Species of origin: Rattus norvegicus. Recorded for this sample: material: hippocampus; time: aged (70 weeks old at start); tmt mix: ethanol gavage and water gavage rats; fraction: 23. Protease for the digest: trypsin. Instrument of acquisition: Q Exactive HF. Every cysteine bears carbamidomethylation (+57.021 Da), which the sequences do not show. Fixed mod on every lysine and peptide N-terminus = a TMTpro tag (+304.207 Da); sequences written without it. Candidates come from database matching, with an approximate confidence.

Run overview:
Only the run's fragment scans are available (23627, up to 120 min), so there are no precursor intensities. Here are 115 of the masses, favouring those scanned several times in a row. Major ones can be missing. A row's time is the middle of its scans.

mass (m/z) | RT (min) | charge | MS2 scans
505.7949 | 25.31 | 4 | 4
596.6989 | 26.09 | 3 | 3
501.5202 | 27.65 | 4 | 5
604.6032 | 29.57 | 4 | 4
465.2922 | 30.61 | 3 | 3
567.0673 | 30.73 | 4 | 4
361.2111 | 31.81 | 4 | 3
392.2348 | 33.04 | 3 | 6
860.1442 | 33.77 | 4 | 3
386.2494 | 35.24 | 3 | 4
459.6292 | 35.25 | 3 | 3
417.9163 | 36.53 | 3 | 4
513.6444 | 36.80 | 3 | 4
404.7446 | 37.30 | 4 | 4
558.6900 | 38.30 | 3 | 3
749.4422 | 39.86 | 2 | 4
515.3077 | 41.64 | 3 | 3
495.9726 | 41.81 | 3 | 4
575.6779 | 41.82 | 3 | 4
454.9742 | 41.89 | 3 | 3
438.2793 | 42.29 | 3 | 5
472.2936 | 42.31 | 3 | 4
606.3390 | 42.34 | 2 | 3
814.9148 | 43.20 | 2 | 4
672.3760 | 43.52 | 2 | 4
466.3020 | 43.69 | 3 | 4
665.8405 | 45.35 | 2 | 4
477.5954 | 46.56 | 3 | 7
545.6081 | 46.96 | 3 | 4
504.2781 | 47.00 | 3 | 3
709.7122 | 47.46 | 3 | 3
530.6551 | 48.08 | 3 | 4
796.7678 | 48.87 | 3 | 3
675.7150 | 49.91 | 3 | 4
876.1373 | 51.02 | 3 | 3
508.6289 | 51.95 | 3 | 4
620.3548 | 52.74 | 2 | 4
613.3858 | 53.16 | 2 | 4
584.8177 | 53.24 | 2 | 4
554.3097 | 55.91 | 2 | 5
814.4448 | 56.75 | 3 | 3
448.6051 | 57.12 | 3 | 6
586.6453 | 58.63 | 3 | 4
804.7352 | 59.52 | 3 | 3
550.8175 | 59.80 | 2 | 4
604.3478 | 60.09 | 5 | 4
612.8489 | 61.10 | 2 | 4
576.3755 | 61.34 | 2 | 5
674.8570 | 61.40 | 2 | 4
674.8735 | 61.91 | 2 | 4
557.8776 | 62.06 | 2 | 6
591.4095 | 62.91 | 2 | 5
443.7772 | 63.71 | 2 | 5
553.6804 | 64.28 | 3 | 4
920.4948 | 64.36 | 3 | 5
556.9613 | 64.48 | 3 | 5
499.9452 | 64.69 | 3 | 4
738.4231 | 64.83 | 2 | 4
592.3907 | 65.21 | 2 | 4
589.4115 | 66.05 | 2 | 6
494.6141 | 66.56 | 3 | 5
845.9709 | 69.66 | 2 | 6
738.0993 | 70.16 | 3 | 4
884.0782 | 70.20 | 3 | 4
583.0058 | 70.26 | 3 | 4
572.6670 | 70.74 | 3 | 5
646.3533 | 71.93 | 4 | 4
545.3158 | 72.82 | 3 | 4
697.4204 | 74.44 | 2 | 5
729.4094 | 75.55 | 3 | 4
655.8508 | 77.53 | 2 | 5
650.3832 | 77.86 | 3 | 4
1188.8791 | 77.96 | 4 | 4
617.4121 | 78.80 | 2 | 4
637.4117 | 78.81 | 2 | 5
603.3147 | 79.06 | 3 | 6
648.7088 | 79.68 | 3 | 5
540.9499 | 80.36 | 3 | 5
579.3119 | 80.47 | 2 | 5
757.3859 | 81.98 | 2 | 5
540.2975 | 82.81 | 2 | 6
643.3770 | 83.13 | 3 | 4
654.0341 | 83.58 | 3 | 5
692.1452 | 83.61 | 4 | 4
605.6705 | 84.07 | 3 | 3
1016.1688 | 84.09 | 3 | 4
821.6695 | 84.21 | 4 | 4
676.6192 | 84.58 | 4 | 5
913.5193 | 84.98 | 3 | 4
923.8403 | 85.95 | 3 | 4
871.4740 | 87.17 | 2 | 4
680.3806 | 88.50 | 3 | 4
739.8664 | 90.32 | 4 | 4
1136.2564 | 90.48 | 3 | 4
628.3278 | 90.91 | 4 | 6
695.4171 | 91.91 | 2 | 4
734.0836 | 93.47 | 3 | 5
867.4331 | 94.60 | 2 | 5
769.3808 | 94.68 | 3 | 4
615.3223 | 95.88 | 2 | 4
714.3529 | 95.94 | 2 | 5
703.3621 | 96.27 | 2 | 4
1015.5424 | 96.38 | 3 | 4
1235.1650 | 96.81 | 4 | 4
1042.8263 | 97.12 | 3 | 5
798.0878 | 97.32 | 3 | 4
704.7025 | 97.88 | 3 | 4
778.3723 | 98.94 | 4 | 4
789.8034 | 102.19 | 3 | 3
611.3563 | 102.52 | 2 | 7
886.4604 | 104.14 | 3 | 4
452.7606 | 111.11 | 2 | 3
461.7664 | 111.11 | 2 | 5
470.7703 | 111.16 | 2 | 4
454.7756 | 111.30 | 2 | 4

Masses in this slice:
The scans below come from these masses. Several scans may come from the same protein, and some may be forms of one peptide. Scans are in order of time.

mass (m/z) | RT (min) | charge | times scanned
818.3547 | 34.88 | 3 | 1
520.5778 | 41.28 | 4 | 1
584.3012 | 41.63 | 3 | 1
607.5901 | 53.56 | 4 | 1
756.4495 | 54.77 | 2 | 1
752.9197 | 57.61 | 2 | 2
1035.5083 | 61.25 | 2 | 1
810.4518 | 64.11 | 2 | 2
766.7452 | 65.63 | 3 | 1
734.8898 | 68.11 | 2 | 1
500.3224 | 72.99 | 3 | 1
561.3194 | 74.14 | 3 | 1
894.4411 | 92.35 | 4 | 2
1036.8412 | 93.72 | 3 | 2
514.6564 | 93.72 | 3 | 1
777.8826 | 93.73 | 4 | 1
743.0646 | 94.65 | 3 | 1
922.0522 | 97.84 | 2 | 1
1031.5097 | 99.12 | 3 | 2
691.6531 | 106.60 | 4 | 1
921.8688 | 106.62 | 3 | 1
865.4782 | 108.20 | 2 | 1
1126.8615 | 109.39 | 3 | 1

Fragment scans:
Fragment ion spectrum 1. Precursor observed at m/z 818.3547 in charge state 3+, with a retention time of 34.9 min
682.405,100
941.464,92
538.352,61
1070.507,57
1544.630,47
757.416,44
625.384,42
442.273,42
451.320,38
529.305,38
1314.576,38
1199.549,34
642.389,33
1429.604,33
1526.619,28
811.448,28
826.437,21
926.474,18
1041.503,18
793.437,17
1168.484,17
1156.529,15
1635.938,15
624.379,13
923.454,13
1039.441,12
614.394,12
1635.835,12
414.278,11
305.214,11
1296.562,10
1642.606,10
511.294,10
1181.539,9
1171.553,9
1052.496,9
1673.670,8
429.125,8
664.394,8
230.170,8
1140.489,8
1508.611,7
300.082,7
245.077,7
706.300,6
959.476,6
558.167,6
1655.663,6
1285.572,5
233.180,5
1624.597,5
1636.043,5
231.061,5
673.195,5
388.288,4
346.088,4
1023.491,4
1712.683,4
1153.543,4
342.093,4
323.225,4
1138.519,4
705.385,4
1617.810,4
Best candidate: HSLDS[+79.9663]DEEDDDEGSSK, probability 98%
From: CD2 antigen cytoplasmic tail-binding protein 2 (Cd2bp2, F7FJA7)
Peak assignments: internal DD 231.06, internal DE 245.08, tag ion 305.21, internal DDD 346.09, a1 414.28, b1 442.27, y1 451.32, b2-H2O 511.29, b2 529.31, y2 538.35, a3 614.39, b3-H2O 624.38, y3 625.38, b3 642.39, y4-H2O 664.39, y4 682.41, b4 757.42, y5-H2O 793.44, y5 811.45, b5-H3PO4 826.44, y6 926.47, b6-H3PO4 941.46, y7-H2O 1023.49, b6 1039.44, y7 1041.50, b7-H3PO4 1070.51, y8-H2O 1138.52, a7 1140.49, y8 1156.53, b7 1168.48, b8-H3PO4 1199.55, y9 1285.57, b9-H3PO4 1314.58, b10-H3PO4 1429.60, b11-H3PO4 1544.63, b11-H2O 1624.60, b11 1642.61, b12-H3PO4 1673.67

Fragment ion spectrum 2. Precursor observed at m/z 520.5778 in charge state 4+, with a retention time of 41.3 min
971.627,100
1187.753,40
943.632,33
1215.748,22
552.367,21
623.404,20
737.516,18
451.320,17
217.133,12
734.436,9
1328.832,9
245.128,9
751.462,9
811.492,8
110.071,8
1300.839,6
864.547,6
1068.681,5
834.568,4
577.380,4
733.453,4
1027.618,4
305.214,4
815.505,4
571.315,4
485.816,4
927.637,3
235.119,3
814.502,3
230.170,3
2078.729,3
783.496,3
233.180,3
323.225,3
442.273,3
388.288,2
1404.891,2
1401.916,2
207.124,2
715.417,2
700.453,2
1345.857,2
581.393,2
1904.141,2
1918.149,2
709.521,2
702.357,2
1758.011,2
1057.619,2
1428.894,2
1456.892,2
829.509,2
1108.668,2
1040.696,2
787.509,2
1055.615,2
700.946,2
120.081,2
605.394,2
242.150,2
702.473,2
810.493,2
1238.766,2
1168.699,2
Best candidate: KPHPFLQATK, probability 99%
From: Rho GTPase-activating protein 39 (Arhgap39, A6HSD4)
Peak assignments: imm. H 110.07, imm. F 120.08, internal PH-CO 207.12, internal PF-CO 217.13, internal PH 235.12, internal LQ 242.15, internal PF 245.13, tag ion 305.21, y1 451.32, y2 552.37, y3-H2O 605.39, y3 623.40, a1 709.52, y4-H2O 733.45, y4-NH3 734.44, b1 737.52, y4 751.46, b2 834.57, y5 864.55, a3 943.63, b3 971.63, b4 1068.68, y7 1108.67, a5 1187.75, b5 1215.75, a6 1300.84, b6 1328.83, a7 1428.89, b7 1456.89

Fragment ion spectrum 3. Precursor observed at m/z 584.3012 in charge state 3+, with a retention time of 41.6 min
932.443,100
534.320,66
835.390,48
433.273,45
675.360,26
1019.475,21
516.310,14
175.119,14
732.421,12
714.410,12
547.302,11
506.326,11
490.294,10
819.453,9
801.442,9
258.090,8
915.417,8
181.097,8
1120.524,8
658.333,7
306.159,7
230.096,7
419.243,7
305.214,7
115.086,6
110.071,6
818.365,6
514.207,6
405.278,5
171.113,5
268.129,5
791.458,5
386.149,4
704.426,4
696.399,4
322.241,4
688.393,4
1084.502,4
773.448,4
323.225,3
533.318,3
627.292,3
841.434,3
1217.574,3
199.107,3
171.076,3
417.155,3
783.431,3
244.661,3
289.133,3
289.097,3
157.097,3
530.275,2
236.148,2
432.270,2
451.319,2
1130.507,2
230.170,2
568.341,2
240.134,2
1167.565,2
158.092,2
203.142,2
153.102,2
Best candidate: QTPTSPCQQLMR, probability 99%
From: Rho GTPase-activating protein 39 (Arhgap39, A6HSD4)
Peak assignments: y1-NH3 158.09, internal TP-CO 171.11, y1 175.12, internal TP-H2O 181.10, internal TP 199.11, internal PC-CO 230.10, internal PC 258.09, internal CQ 289.10, y2-NH3 289.13, tag ion 305.21, y2 306.16, internal PCQ 386.15, a1 405.28, internal CQQ 417.16, y3 419.24, b1 433.27, a2 506.33, internal PCQQ 514.21, b2-H2O 516.31, y4-NH3 530.28, b2 534.32, y4 547.30, internal PCQQL 627.29, y5-NH3 658.33, y5 675.36, a4 704.43, b4-H2O 714.41, b4 732.42, a5 791.46, b5-H2O 801.44, y6-NH3 818.37, b5 819.45, y6 835.39, y7-NH3 915.42, y7 932.44, y8 1019.48, y9 1120.52, y10 1217.57

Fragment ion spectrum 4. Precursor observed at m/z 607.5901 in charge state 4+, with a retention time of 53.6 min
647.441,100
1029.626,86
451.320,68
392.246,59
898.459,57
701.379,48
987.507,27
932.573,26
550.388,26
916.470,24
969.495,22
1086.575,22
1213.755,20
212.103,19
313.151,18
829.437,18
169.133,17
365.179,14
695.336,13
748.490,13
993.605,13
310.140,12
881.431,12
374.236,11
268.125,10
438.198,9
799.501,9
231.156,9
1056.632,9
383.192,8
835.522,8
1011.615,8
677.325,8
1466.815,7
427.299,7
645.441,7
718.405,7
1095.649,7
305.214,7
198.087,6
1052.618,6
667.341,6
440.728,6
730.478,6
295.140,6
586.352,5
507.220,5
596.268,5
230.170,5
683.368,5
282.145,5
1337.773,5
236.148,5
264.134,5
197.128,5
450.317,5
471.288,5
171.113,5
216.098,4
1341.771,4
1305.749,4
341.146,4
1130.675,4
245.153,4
Best candidate: SPPDQSAVPNTPPSTPVK, probability 99%
From: Alpha-adducin (Add1, Q63028)
Peak assignments: internal VP-CO 169.13, internal AV 171.11, internal VP 197.13, internal QS-H2O 198.09, internal PN 212.10, internal QS 216.10, internal PPS-H2O 264.13, internal PPS 282.15, internal PNT-H2O 295.14, tag ion 305.21, internal PPD 310.14, internal PNT 313.15, internal PDQ 341.15, internal TPPS 383.19, b1 392.25, internal PPDQ 438.20, y1 451.32, b2-H2O 471.29, y2 550.39, b3 586.35, internal PPDQSA 596.27, y3 647.44, b4-H2O 683.37, b4 701.38, y4-H2O 730.48, y4 748.49, b5 829.44, y5 835.52, b6-H2O 898.46, b6 916.47, y6 932.57, b7-H2O 969.50, b7 987.51, y7-H2O 1011.62, y7 1029.63, b8 1086.58, y8 1130.68, y10 1341.77

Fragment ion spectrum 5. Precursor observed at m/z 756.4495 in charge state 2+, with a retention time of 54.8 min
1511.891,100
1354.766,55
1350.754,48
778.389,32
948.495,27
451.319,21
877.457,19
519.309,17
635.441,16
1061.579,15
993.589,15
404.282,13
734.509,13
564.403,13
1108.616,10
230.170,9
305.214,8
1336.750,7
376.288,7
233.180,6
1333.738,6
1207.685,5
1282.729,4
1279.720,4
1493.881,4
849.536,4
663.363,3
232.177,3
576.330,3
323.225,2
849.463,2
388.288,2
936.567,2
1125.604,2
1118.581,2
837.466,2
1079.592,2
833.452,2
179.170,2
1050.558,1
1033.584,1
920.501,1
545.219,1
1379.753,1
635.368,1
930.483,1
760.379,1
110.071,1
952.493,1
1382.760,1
Best candidate: VDGSDVALK, probability 99%
From: Protein transport protein Sec31A (Sec31a, Q9Z2Q1)
Peak assignments: tag ion 305.21, a1 376.29, b1 404.28, y1 451.32, b2 519.31, y2 564.40, b3 576.33, a4 635.37, y3 635.44, b4 663.36, y4 734.51, b5-H2O 760.38, b5 778.39, a6 849.46, y5 849.54, b6 877.46, a7 920.50, b7-H2O 930.48, y6 936.57, b7 948.50, y7 993.59, a8 1033.58, b8 1061.58, y8 1108.62, precursor 1511.89

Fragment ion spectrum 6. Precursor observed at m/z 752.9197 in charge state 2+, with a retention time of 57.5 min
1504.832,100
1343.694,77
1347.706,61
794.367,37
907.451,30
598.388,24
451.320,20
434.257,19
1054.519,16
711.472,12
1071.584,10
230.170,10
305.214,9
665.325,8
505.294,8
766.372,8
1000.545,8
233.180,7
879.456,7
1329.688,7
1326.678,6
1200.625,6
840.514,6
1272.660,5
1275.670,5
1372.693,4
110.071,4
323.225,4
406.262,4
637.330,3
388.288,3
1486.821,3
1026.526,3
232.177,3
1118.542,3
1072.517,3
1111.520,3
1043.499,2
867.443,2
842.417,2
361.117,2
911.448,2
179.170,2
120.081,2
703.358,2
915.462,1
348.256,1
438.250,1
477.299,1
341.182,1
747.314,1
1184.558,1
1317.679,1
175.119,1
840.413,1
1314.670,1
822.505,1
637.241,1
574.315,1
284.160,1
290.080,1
Best candidate: EACEIFK, probability 99%
From: Rho GTPase-activating protein 39 (Arhgap39, A6HSD4)
Peak assignments: imm. F 120.08, tag ion 305.21, internal ACE 361.12, a1 406.26, b1 434.26, y1 451.32, a2 477.30, b2 505.29, y2 598.39, a3 637.33, b3 665.33, y3 711.47, a4 766.37, b4 794.37, y4-H2O 822.51, y4 840.51, a5 879.46, b5 907.45, y5 1000.55, a6 1026.53, b6 1054.52, y6 1071.58, precursor 1504.83

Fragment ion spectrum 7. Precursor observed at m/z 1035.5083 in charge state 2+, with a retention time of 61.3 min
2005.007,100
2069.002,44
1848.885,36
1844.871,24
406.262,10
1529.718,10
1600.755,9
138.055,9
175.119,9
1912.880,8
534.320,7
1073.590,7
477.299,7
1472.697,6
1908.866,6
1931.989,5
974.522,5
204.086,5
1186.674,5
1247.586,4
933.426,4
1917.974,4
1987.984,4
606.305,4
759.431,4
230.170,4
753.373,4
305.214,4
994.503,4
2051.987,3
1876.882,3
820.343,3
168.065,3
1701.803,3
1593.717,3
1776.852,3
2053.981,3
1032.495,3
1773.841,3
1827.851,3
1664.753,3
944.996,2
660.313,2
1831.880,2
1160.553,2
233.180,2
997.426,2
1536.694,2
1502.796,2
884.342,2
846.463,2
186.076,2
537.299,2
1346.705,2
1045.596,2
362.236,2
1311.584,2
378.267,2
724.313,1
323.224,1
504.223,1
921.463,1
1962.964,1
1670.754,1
Best candidate: TAGPQSQVLCGVMM[+15.9949]DR, probability 60%; else TAGPQSQVLCGVM[+15.9949]MDR, probability 35%
From: Alpha-adducin (Add1, Q63028)
Peak assignments under the best match: y1 175.12, tag ion 305.21, a1 378.27, b1 406.26, b2 477.30, y4-CH4SO 504.22, b3 534.32, y6-CH4SO 660.31, y6 724.31, b5 759.43, y7-CH4SO 820.34, b6 846.46, y7 884.34, y8-CH4SO 933.43, b7 974.52, y8 997.43, y9-CH4SO 1032.50, a8 1045.60, b8 1073.59, y10-CH4SO 1160.55, b9 1186.67, y11-CH4SO 1247.59, y11 1311.58, b10 1346.71, y13-CH4SO 1472.70, b12 1502.80, y14-CH4SO 1529.72, y13 1536.69, y14 1593.72, y15-CH4SO 1600.76, y15 1664.75

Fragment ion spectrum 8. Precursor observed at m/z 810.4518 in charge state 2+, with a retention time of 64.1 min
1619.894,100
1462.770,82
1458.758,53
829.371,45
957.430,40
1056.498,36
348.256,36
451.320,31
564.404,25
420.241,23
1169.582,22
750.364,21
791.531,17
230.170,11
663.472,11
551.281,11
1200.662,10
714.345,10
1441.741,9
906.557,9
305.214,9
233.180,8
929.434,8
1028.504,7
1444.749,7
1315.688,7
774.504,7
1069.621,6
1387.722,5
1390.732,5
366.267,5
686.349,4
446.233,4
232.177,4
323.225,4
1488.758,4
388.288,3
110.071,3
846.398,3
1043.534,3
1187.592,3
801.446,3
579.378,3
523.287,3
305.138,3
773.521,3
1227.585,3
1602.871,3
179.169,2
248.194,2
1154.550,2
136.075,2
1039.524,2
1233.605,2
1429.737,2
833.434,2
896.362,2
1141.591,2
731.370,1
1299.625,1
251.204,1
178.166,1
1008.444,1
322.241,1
Best candidate: DMYDQVLK, probability 99%
From: Acetyl-CoA carboxylase 1 (Acaca, P11497)
Peak assignments: imm. Y 136.08, tag ion 305.21, b1 420.24, y1 451.32, a2 523.29, b2 551.28, y2 564.40, y3 663.47, a3 686.35, b3 714.35, y4-H2O 773.52, y4-NH3 774.50, y4 791.53, precursor-H2O++ 801.45, b4 829.37, y5 906.56, a5 929.43, b5 957.43, a6 1028.50, b6 1056.50, y6 1069.62, a7 1141.59, b7 1169.58, y7 1200.66, precursor 1619.89

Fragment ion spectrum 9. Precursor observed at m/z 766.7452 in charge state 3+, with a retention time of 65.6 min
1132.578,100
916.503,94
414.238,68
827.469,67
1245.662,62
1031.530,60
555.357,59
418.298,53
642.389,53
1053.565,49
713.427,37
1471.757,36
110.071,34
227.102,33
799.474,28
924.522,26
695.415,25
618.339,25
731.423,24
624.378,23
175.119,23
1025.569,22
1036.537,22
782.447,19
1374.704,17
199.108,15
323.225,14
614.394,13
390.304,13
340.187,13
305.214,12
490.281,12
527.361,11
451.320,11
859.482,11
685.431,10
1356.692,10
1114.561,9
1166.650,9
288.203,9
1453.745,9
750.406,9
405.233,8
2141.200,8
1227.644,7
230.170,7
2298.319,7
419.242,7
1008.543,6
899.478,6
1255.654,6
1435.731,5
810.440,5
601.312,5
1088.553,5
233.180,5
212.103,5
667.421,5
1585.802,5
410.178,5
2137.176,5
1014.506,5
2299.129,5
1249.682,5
Best candidate: IHSANPELTDGQIQAMLR, probability 99%
From: Acetyl-CoA carboxylase 1 (Acaca, P11497)
Peak assignments: imm. H 110.07, y1 175.12, internal PE-CO 199.11, internal NP 212.10, internal PE 227.10, y2 288.20, tag ion 305.21, internal PEL 340.19, a1 390.30, b5-H2O++ 405.23, internal HSAN 410.18, b5++ 414.24, b1 418.30, y3 419.24, y4 490.28, a2 527.36, b2 555.36, y5-NH3 601.31, a3 614.39, y5 618.34, b3-H2O 624.38, b3 642.39, a4 685.43, b4-H2O 695.42, b4 713.43, y6 731.42, a5 799.47, b5-NH3 810.44, b5 827.47, y7 859.48, y8-NH3 899.48, y8 916.50, b6 924.52, y9-NH3 1014.51, a7 1025.57, y9 1031.53, b7-NH3 1036.54, b7 1053.57, y10-H2O 1114.56, y10 1132.58, b8 1166.65, y11-H2O 1227.64, y11 1245.66, b9-H2O 1249.68, y12-H2O 1356.69, y12 1374.70, y13-H2O 1453.75, y13 1471.76, y14 1585.80

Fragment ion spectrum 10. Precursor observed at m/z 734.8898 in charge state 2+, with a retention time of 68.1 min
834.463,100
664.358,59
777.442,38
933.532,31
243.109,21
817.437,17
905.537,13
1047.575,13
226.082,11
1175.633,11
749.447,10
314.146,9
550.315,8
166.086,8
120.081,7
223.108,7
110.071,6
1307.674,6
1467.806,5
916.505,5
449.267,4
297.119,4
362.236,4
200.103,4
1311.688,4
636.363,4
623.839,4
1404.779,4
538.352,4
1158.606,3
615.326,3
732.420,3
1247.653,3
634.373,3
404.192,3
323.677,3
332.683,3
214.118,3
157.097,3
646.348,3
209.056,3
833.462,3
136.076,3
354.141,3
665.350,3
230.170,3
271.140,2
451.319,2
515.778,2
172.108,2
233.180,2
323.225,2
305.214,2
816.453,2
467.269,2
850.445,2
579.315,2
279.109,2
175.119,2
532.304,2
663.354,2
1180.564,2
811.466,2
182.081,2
Best candidate: GSTNLGVNQAGF, probability 99%
From: Alpha-adducin (Add1, Q63028)
Peak assignments: imm. F 120.08, internal GV 157.10, y1 166.09, internal QA-CO 172.11, internal QA 200.10, internal VN 214.12, y2 223.11, internal NQ 243.11, internal GVN 271.14, tag ion 305.21, internal NQA 314.15, b1 362.24, y4-H2O 404.19, b2 449.27, b3-H2O 532.30, b3 550.32, a4 636.36, b4-H2O 646.35, b4 664.36, a5 749.45, b5 777.44, b6-H2O 816.45, b6-NH3 817.44, b6 834.46, a7 905.54, b7-NH3 916.51, b7 933.53, b8 1047.58, b9-NH3 1158.61, b9 1175.63

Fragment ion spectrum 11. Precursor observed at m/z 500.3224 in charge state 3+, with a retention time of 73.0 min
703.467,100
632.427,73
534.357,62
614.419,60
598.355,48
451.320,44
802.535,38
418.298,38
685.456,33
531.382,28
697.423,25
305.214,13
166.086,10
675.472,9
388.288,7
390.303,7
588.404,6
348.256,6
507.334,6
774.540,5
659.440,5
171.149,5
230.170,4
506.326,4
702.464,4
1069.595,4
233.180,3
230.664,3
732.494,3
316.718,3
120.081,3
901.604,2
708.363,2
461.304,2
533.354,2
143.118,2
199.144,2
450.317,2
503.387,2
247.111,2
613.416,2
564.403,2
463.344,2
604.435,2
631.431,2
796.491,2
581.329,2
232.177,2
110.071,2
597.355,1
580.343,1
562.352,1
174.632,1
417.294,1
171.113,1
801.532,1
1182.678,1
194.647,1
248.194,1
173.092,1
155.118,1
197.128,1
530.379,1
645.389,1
Best candidate: LITAVVM[+15.9949]K, probability 99%
From: Protein transport protein Sec31A (Sec31a, Q9Z2Q1)
Peak assignments: internal AV-CO 143.12, internal AV 171.11, internal VV-CO 171.15, internal TA 173.09, internal VV 199.14, internal VM[+15.9949] 247.11, tag ion 305.21, a1 390.30, b1 418.30, y1 451.32, a2 503.39, b2 531.38, y2-CH4SO 534.36, y2-H2O 580.34, y2-NH3 581.33, y2 598.36, a3 604.44, b3-H2O 614.42, b3 632.43, a4 675.47, b4-H2O 685.46, y3 697.42, b4 703.47, y4-CH4SO 732.49, a5 774.54, y4 796.49, b5 802.54, b6 901.60

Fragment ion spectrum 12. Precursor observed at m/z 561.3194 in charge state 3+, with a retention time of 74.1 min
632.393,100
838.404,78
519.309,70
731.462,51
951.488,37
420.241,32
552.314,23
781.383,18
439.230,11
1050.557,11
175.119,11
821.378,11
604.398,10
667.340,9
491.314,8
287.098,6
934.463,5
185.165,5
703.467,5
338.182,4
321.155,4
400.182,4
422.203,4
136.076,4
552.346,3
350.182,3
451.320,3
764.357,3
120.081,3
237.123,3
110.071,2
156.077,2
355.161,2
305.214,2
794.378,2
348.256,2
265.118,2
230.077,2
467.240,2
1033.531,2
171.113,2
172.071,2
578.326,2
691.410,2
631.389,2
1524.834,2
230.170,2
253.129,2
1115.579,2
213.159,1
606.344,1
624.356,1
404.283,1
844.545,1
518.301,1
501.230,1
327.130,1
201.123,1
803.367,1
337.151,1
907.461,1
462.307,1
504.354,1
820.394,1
Best candidate: DVIVIGNDITYR, probability 99%
From: Acetyl-CoA carboxylase 1 (Acaca, P11497)
Peak assignments: imm. Y 136.08, internal IG 171.11, internal GN 172.07, y1 175.12, internal VI-CO 185.17, internal VI 213.16, internal ND 230.08, internal TY-CO 237.12, internal TY 265.12, internal GND 287.10, tag ion 305.21, y2-NH3 321.16, y2 338.18, internal IGND 400.18, b1 420.24, y3-NH3 422.20, y3 439.23, y8-H2O++ 467.24, a2 491.31, b2 519.31, y4 552.31, a3 604.40, b3 632.39, y5 667.34, a4 703.47, b4 731.46, y6-NH3 764.36, y6 781.38, y7-H2O 820.39, y7-NH3 821.38, y7 838.40, b5 844.55, y8-NH3 934.46, y8 951.49, y9-NH3 1033.53, y9 1050.56

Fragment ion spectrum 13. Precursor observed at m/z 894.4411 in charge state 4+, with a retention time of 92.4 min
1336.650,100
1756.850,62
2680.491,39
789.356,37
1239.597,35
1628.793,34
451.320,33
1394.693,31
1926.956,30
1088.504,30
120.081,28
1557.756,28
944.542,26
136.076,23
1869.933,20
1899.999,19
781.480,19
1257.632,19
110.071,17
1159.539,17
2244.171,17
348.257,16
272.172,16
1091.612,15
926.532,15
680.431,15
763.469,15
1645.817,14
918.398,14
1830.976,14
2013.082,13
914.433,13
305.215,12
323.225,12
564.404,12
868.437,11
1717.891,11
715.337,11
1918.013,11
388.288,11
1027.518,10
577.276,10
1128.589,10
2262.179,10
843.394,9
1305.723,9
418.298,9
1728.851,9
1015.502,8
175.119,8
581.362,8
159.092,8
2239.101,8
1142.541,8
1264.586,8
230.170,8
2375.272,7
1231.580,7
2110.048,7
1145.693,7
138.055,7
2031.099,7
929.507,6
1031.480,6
Best candidate: DYLGDFIEHYAQLGPSQPPDLAQAQDEPR, probability 99%
From: Transcriptional activator protein Pur-alpha (Fragments) (Pura, P86252)
Peak assignments: imm. H 110.07, imm. F 120.08, imm. Y 136.08, y1 175.12, y2 272.17, tag ion 305.22, y6 715.34, y7 843.39, b5 868.44, y8 914.43, b6 1015.50, y9 1027.52, b7 1128.59, y10 1142.54, y11 1239.60, b8 1257.63, y12 1336.65, b9 1394.69, b10 1557.76, b11 1628.79, a12 1728.85, b12 1756.85, b13 1869.93, b14 1926.96, b17 2239.10

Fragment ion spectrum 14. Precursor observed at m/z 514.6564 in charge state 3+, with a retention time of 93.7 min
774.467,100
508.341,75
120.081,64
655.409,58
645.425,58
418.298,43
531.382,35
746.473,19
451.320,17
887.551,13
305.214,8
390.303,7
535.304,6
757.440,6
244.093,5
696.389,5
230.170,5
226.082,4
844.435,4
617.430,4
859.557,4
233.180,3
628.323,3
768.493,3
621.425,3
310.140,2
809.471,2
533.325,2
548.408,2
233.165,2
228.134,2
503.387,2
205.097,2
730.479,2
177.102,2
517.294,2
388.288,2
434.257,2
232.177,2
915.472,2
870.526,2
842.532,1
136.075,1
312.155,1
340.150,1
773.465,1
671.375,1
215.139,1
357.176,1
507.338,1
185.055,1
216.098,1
Best candidate: LLNELFGK, probability 99%
From: Adenylate cyclase type 1 (Adcy1, A0ABK0LB28)
Peak assignments: imm. F 120.08, internal FG-CO 177.10, internal FG 205.10, internal NE-CO 216.10, internal NE-H2O 226.08, internal LN 228.13, internal NE 244.09, tag ion 305.21, internal LNE 357.18, a1 390.30, b1 418.30, y1 451.32, a2 503.39, y2 508.34, b2 531.38, a3 617.43, b3 645.43, y3 655.41, a4 746.47, b4-NH3 757.44, y4 768.49, b4 774.47, a5 859.56, b5-NH3 870.53, b5 887.55

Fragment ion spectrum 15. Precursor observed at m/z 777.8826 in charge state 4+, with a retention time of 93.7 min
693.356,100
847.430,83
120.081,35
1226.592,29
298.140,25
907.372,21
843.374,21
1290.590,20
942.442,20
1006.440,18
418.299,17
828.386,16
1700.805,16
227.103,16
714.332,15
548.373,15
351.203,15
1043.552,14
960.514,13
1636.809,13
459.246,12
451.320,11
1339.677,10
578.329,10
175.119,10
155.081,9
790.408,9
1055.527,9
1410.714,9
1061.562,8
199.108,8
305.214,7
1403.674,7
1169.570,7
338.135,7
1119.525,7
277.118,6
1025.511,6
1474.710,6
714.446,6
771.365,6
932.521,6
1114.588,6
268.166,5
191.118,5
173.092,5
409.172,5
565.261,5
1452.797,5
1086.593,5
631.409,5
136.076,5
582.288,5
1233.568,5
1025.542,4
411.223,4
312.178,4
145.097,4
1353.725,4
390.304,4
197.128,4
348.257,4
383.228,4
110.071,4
Best candidate: ICDPGLTAFEPEALGNLVEGM[+15.9949]DFHR, probability 99%
From: Calcium/calmodulin-dependent protein kinase type II subunit delta (Camk2d, P15791)
Peak assignments: imm. H 110.07, imm. F 120.08, internal TA-CO 145.10, internal PG 155.08, internal TA 173.09, y1 175.12, internal EP-CO 199.11, internal EP 227.10, internal PGL 268.17, internal FE 277.12, internal PEA 298.14, tag ion 305.21, y2 312.18, a1 390.30, internal PEAL 411.22, b1 418.30, y3 459.25, b2 578.33, internal PEALGN 582.29, b3 693.36, y6-CH4SO 714.33, b4 790.41, y7-CH4SO 843.37, b5 847.43, y7 907.37, a6 932.52, y8-CH4SO 942.44, b6 960.51, y8 1006.44, b7-H2O 1043.55, y9-CH4SO 1055.53, b7 1061.56, b8-H2O 1114.59, y9 1119.53, y10-CH4SO 1169.57, y11-CH4SO 1226.59, y10 1233.57, y11 1290.59, y12-CH4SO 1339.68, y12 1403.67, y13-CH4SO 1410.71, y13 1474.71, y15-CH4SO 1636.81, y15 1700.81

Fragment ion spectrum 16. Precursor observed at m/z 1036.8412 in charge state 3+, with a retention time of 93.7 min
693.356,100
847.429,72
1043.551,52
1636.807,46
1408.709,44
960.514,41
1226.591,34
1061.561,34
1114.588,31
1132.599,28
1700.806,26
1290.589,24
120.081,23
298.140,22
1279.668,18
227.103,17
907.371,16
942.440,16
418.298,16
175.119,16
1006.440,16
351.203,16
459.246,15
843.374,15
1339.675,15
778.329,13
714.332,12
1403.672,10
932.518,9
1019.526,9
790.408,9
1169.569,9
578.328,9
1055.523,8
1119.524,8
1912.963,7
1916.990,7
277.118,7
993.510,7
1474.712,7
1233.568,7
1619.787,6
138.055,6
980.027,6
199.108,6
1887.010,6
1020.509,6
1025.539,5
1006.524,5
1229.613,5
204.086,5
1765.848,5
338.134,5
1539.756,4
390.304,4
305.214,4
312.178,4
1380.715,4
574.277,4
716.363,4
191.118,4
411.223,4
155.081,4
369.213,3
The same neutral mass as scan 15, in a different charge state and at about the same time. Shared peaks include scan 15's y7, y8, y9, y10, y11, y12, y13 and y15.
Best candidate: ICDPGLTAFEPEALGNLVEGM[+15.9949]DFHR, probability 99%
From: Calcium/calmodulin-dependent protein kinase type II subunit delta (Camk2d, P15791)
Peak assignments: imm. F 120.08, internal PG 155.08, y1 175.12, internal EP-CO 199.11, internal EP 227.10, internal FE 277.12, internal PEA 298.14, tag ion 305.21, y2 312.18, internal PGLT 369.21, a1 390.30, internal PEAL 411.22, b1 418.30, y3 459.25, y4 574.28, b2 578.33, b3 693.36, y6-CH4SO 714.33, y6 778.33, b4 790.41, y7-CH4SO 843.37, b5 847.43, y7 907.37, a6 932.52, y8-CH4SO 942.44, b6 960.51, y8 1006.44, b7-H2O 1043.55, y9-CH4SO 1055.52, b7 1061.56, b8-H2O 1114.59, y9 1119.52, b8 1132.60, y10-CH4SO 1169.57, y11-CH4SO 1226.59, y10 1233.57, b9 1279.67, y11 1290.59, y12-CH4SO 1339.68, a10 1380.72, y12 1403.67, b10 1408.71, y13 1474.71, y14-CH4SO 1539.76, y15-CH4SO 1636.81, y15 1700.81, y16-CH4SO 1765.85

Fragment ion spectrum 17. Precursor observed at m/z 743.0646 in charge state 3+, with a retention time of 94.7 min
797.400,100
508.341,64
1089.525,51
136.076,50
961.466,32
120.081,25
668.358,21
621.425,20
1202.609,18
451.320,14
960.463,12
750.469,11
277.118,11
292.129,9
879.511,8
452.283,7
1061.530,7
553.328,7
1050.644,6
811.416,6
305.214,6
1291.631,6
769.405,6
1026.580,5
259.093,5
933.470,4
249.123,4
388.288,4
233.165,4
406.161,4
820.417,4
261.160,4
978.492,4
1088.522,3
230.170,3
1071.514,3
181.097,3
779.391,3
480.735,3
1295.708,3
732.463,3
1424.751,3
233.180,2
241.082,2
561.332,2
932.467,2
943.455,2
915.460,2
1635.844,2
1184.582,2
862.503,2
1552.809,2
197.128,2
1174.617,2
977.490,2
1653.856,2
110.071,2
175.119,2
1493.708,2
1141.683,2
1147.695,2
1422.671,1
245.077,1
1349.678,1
Best candidate: FTDEYQLFEELGK, probability 99%
From: Calcium/calmodulin-dependent protein kinase type II subunit delta (Camk2d, P15791)
Peak assignments: imm. F 120.08, imm. Y 136.08, internal LF-CO 233.17, internal EE-H2O 241.08, internal DE 245.08, internal FE-CO 249.12, internal EE 259.09, internal LF 261.16, internal FE 277.12, internal YQ 292.13, tag ion 305.21, internal FEE 406.16, y1 451.32, b1 452.28, y2 508.34, b2 553.33, y7-H2O++ 561.33, y3 621.43, b3 668.36, y4-H2O 732.46, y4 750.47, a4 769.41, b4-H2O 779.39, b4 797.40, y5 879.51, a5 932.47, b5 960.46, y6 1026.58, b6 1088.52, b7-NH3 1184.58

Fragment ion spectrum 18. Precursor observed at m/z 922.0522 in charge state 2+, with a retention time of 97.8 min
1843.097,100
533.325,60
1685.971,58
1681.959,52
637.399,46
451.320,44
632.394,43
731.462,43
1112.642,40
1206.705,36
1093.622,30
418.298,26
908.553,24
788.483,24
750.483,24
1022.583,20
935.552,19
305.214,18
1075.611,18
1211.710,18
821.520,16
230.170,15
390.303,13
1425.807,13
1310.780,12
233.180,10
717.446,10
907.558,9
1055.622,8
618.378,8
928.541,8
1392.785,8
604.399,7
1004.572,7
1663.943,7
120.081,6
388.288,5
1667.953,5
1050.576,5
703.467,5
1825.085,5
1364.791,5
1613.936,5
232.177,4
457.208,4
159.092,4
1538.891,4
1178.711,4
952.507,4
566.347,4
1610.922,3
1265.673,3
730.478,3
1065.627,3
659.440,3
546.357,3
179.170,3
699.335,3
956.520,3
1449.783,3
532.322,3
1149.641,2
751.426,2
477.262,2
Best candidate: IDVVGFSALWK, probability 99%
From: Peflin (Pef1, Q641Z8)
Peak assignments: imm. F 120.08, imm. W 159.09, tag ion 305.21, a1 390.30, b1 418.30, y1 451.32, b2 533.33, a3 604.40, b3 632.39, y2 637.40, a4 703.47, b4 731.46, y3 750.48, b5 788.48, y4 821.52, a6 907.56, y5 908.55, b6 935.55, b7-H2O 1004.57, b7 1022.58, y6 1055.62, a8 1065.63, b8-H2O 1075.61, b8 1093.62, y7 1112.64, a9 1178.71, b9 1206.71, y8 1211.71, y9 1310.78, a10 1364.79, b10 1392.79, y10 1425.81, precursor 1843.10

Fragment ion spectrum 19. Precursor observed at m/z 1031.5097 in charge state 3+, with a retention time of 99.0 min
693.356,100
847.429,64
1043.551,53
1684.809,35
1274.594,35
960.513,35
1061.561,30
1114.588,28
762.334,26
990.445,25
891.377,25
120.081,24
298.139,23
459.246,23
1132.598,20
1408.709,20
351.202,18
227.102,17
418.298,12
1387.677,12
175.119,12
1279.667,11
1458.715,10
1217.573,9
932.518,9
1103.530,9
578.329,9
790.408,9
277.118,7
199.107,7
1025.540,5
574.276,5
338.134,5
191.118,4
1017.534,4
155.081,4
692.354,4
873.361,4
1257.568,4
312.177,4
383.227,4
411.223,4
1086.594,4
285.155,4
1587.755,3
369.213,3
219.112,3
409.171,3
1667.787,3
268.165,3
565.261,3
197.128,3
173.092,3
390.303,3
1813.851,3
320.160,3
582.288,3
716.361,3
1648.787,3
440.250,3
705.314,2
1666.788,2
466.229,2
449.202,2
Against scan 15, the neutral mass is about 15.99 Da lighter. The peaks in common include that scan's b3, b4, b5, b6, b7, y1, y2 and y3. Shifted by that mass: that scan's y7 to 891.38, y8 to 990.45, y9 to 1103.53, y10 to 1217.57, y11 to 1274.59.
Best candidate: ICDPGLTAFEPEALGNLVEGMDFHR, probability 99%
From: Calcium/calmodulin-dependent protein kinase type II subunit delta (Camk2d, P15791)
Peak assignments: imm. F 120.08, internal PG 155.08, internal TA 173.09, y1 175.12, internal AF-CO 191.12, internal EP-CO 199.11, internal AF 219.11, internal EP 227.10, internal PGL 268.17, internal FE 277.12, internal LGN 285.16, internal PEA 298.14, y2 312.18, internal TAF 320.16, internal PGLT 369.21, a1 390.30, internal PEAL 411.22, b1 418.30, internal PGLTA 440.25, internal TAFE 449.20, y3 459.25, y4 574.28, b2 578.33, internal PEALGN 582.29, b3 693.36, y5 705.31, y6 762.33, b4 790.41, b5 847.43, y7-H2O 873.36, y7 891.38, a6 932.52, b6 960.51, y8 990.45, b7-H2O 1043.55, b7 1061.56, y9 1103.53, b8-H2O 1114.59, b8 1132.60, y10 1217.57, y11-NH3 1257.57, y11 1274.59, b9 1279.67, y12 1387.68, b10 1408.71, y13 1458.72, y14 1587.76, y15-H2O 1666.79, y15-NH3 1667.79, y15 1684.81, y16 1813.85

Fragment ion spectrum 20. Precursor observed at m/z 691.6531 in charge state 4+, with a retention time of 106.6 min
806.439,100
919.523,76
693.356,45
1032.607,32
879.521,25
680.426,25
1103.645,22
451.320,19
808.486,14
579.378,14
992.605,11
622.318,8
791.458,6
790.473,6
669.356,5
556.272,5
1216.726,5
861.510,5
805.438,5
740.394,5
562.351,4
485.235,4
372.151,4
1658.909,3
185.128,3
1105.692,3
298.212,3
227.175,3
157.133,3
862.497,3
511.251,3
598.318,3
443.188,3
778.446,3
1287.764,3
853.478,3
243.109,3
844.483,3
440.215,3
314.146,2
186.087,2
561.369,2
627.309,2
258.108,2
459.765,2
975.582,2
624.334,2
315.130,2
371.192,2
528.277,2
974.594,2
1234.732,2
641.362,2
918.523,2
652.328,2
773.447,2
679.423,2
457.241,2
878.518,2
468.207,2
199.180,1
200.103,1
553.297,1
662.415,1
Best candidate: MADAIILAIAGGQELLAQTQK, probability 99%
From: Protein transport protein Sec31A (Sec31a, Q9Z2Q1)
Peak assignments: internal AI-CO 157.13, internal AI 185.13, internal GQ 186.09, internal II-CO 199.18, internal AQ 200.10, internal II 227.18, internal GGQ 243.11, internal QE 258.11, internal AII 298.21, internal AGGQ 314.15, internal GQE 315.13, internal QEL 371.19, internal GGQE 372.15, y1 451.32, y2-H2O 561.37, y2-NH3 562.35, y2 579.38, b3 622.32, y3-H2O 662.42, y3 680.43, b4 693.36, a5 778.45, y4-H2O 790.47, y4-NH3 791.46, b5 806.44, y4 808.49, y5-H2O 861.51, y5-NH3 862.50, y5 879.52, b6 919.52, y6-H2O 974.59, y6-NH3 975.58, y6 992.61, b7 1032.61, b8 1103.65, y7 1105.69, b9 1216.73, y8 1234.73, b10 1287.76, b14 1658.91

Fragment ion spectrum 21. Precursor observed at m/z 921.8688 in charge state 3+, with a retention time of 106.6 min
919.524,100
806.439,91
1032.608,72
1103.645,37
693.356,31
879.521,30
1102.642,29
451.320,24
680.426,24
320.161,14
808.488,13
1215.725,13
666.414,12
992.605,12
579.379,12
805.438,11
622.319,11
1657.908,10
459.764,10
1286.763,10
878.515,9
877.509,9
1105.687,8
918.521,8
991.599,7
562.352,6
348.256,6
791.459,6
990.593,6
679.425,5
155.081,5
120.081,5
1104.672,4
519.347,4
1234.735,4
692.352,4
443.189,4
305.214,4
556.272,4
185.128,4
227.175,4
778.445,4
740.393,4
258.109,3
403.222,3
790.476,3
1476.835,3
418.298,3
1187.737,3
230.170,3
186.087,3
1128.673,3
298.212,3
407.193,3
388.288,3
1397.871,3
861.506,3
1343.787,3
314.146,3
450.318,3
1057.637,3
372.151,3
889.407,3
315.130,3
Same neutral mass as scan 20, in a different charge state and at about the same time. Recurring here: scan 20's y1, y2, y3, y4, y5, y6, y7 and y8.
Best candidate: MADAIILAIAGGQELLAQTQK, probability 99%
From: Protein transport protein Sec31A (Sec31a, Q9Z2Q1)
Peak assignments: internal AI 185.13, internal GQ 186.09, internal II 227.18, internal QE 258.11, internal AII 298.21, tag ion 305.21, internal AGGQ 314.15, internal GQE 315.13, internal GGQE 372.15, y1 451.32, y2-NH3 562.35, y2 579.38, b3 622.32, y3 680.43, b4 693.36, a5 778.45, y4-H2O 790.48, y4-NH3 791.46, b5 806.44, y4 808.49, y5-H2O 861.51, y5 879.52, b6 919.52, y6 992.61, b7 1032.61, b8 1103.65, y7 1105.69, y8 1234.74, y11 1476.84

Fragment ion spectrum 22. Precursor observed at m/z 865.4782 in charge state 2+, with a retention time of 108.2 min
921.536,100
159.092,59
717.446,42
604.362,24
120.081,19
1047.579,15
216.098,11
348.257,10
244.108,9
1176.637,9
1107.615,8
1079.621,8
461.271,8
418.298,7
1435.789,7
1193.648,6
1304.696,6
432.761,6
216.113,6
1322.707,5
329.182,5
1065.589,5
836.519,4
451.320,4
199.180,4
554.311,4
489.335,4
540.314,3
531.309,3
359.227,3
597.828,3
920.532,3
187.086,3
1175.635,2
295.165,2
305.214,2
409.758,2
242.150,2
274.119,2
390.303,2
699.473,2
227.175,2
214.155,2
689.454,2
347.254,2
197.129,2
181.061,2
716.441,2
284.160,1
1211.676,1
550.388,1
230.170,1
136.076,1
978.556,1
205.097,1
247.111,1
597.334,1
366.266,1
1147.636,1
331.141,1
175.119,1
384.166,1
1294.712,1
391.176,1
Best candidate: LADLFGWSQLIY, probability 99%
From: Alpha-adducin (Add1, Q63028)
Peak assignments: imm. F 120.08, imm. Y 136.08, imm. W 159.09, internal LI-CO 199.18, internal FG 205.10, internal QL-CO 214.16, internal SQ 216.10, internal GW-CO 216.11, internal LI 227.18, internal QL 242.15, internal GW 244.11, internal WS 274.12, y2 295.17, tag ion 305.21, internal SQL 329.18, internal GWS 331.14, a1 390.30, internal FGW 391.18, b1 418.30, b2 489.34, b3 604.36, a4 689.45, b4 717.45, b6 921.54, a7 1079.62, b7 1107.62, b8-H2O 1176.64, a9 1294.71, b9-H2O 1304.70, b9 1322.71, b10 1435.79

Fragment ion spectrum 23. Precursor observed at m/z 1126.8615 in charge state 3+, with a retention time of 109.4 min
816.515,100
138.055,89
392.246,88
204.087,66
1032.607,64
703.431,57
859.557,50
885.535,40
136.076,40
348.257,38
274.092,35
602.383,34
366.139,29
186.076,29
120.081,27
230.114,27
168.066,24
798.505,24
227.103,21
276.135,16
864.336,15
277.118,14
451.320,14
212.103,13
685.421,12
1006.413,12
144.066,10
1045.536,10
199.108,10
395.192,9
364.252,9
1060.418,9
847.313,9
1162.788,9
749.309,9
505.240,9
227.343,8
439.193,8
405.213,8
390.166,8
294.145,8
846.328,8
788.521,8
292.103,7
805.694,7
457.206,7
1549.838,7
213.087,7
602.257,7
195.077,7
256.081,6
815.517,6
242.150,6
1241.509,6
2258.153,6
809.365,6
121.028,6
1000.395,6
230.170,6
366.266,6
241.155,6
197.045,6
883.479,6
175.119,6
Best candidate: unassigned

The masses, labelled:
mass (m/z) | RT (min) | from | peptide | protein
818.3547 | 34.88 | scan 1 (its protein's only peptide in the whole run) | HSLDS[+79.9663]DEEDDDEGSSK | Cd2bp2 (rests on one peptide)
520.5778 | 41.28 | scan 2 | KPHPFLQATK | Arhgap39
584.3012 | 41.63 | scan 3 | QTPTSPCQQLMR | Arhgap39
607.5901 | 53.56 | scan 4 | SPPDQSAVPNTPPSTPVK | Add1
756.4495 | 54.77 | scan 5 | VDGSDVALK | Sec31a
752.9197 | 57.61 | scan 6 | EACEIFK | Arhgap39
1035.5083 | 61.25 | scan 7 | TAGPQSQVLCGVMM[+15.9949]DR (site uncertain) | Add1
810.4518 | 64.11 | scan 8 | DMYDQVLK | Acaca
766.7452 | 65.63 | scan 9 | IHSANPELTDGQIQAMLR | Acaca
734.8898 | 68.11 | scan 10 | GSTNLGVNQAGF | Add1
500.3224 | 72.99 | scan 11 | LITAVVM[+15.9949]K | Sec31a
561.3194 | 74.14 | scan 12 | DVIVIGNDITYR | Acaca
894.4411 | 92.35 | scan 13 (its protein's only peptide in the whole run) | DYLGDFIEHYAQLGPSQPPDLAQAQDEPR | Pura (rests on one peptide)
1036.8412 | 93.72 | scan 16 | ICDPGLTAFEPEALGNLVEGM[+15.9949]DFHR | Camk2d
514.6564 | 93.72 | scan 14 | LLNELFGK | Adcy1
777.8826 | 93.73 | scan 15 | ICDPGLTAFEPEALGNLVEGM[+15.9949]DFHR | Camk2d
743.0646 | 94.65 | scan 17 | FTDEYQLFEELGK | Camk2d
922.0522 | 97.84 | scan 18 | IDVVGFSALWK | Pef1
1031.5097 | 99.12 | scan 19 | ICDPGLTAFEPEALGNLVEGMDFHR | Camk2d
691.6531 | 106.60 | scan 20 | MADAIILAIAGGQELLAQTQK | Sec31a
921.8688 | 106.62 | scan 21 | MADAIILAIAGGQELLAQTQK | Sec31a
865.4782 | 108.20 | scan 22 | LADLFGWSQLIY | Add1
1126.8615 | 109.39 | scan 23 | unknown | -

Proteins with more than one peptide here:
- Scans 2, 3 and 6: 3 peptides of Rho GTPase-activating protein 39 (Arhgap39, A6HSD4). These scans cover residues 350-371 and 737-743 of its 1203 residues.
- Scans 4, 7, 10 and 22: 4 peptides of Alpha-adducin (Add1, Q63028). These scans cover residues 155-166, 210-221, 516-531 and 600-617 of its 735 residues.
- Scans 5, 11, 20 and 21: 3 peptides of Protein transport protein Sec31A (Sec31a, Q9Z2Q1). These scans cover residues 510-518, 595-615 and 628-635 of its 1249 residues.
- Scans 8, 9 and 12: 3 peptides of Acetyl-CoA carboxylase 1 (Acaca, P11497). These scans cover residues 1675-1686, 2054-2061 and 2231-2248 of its 2345 residues.
- Scans 15, 16, 17 and 19: 2 peptides of Calcium/calmodulin-dependent protein kinase type II subunit delta (Camk2d, P15791). These scans cover residues 10-22 and 406-430 of its 533 residues.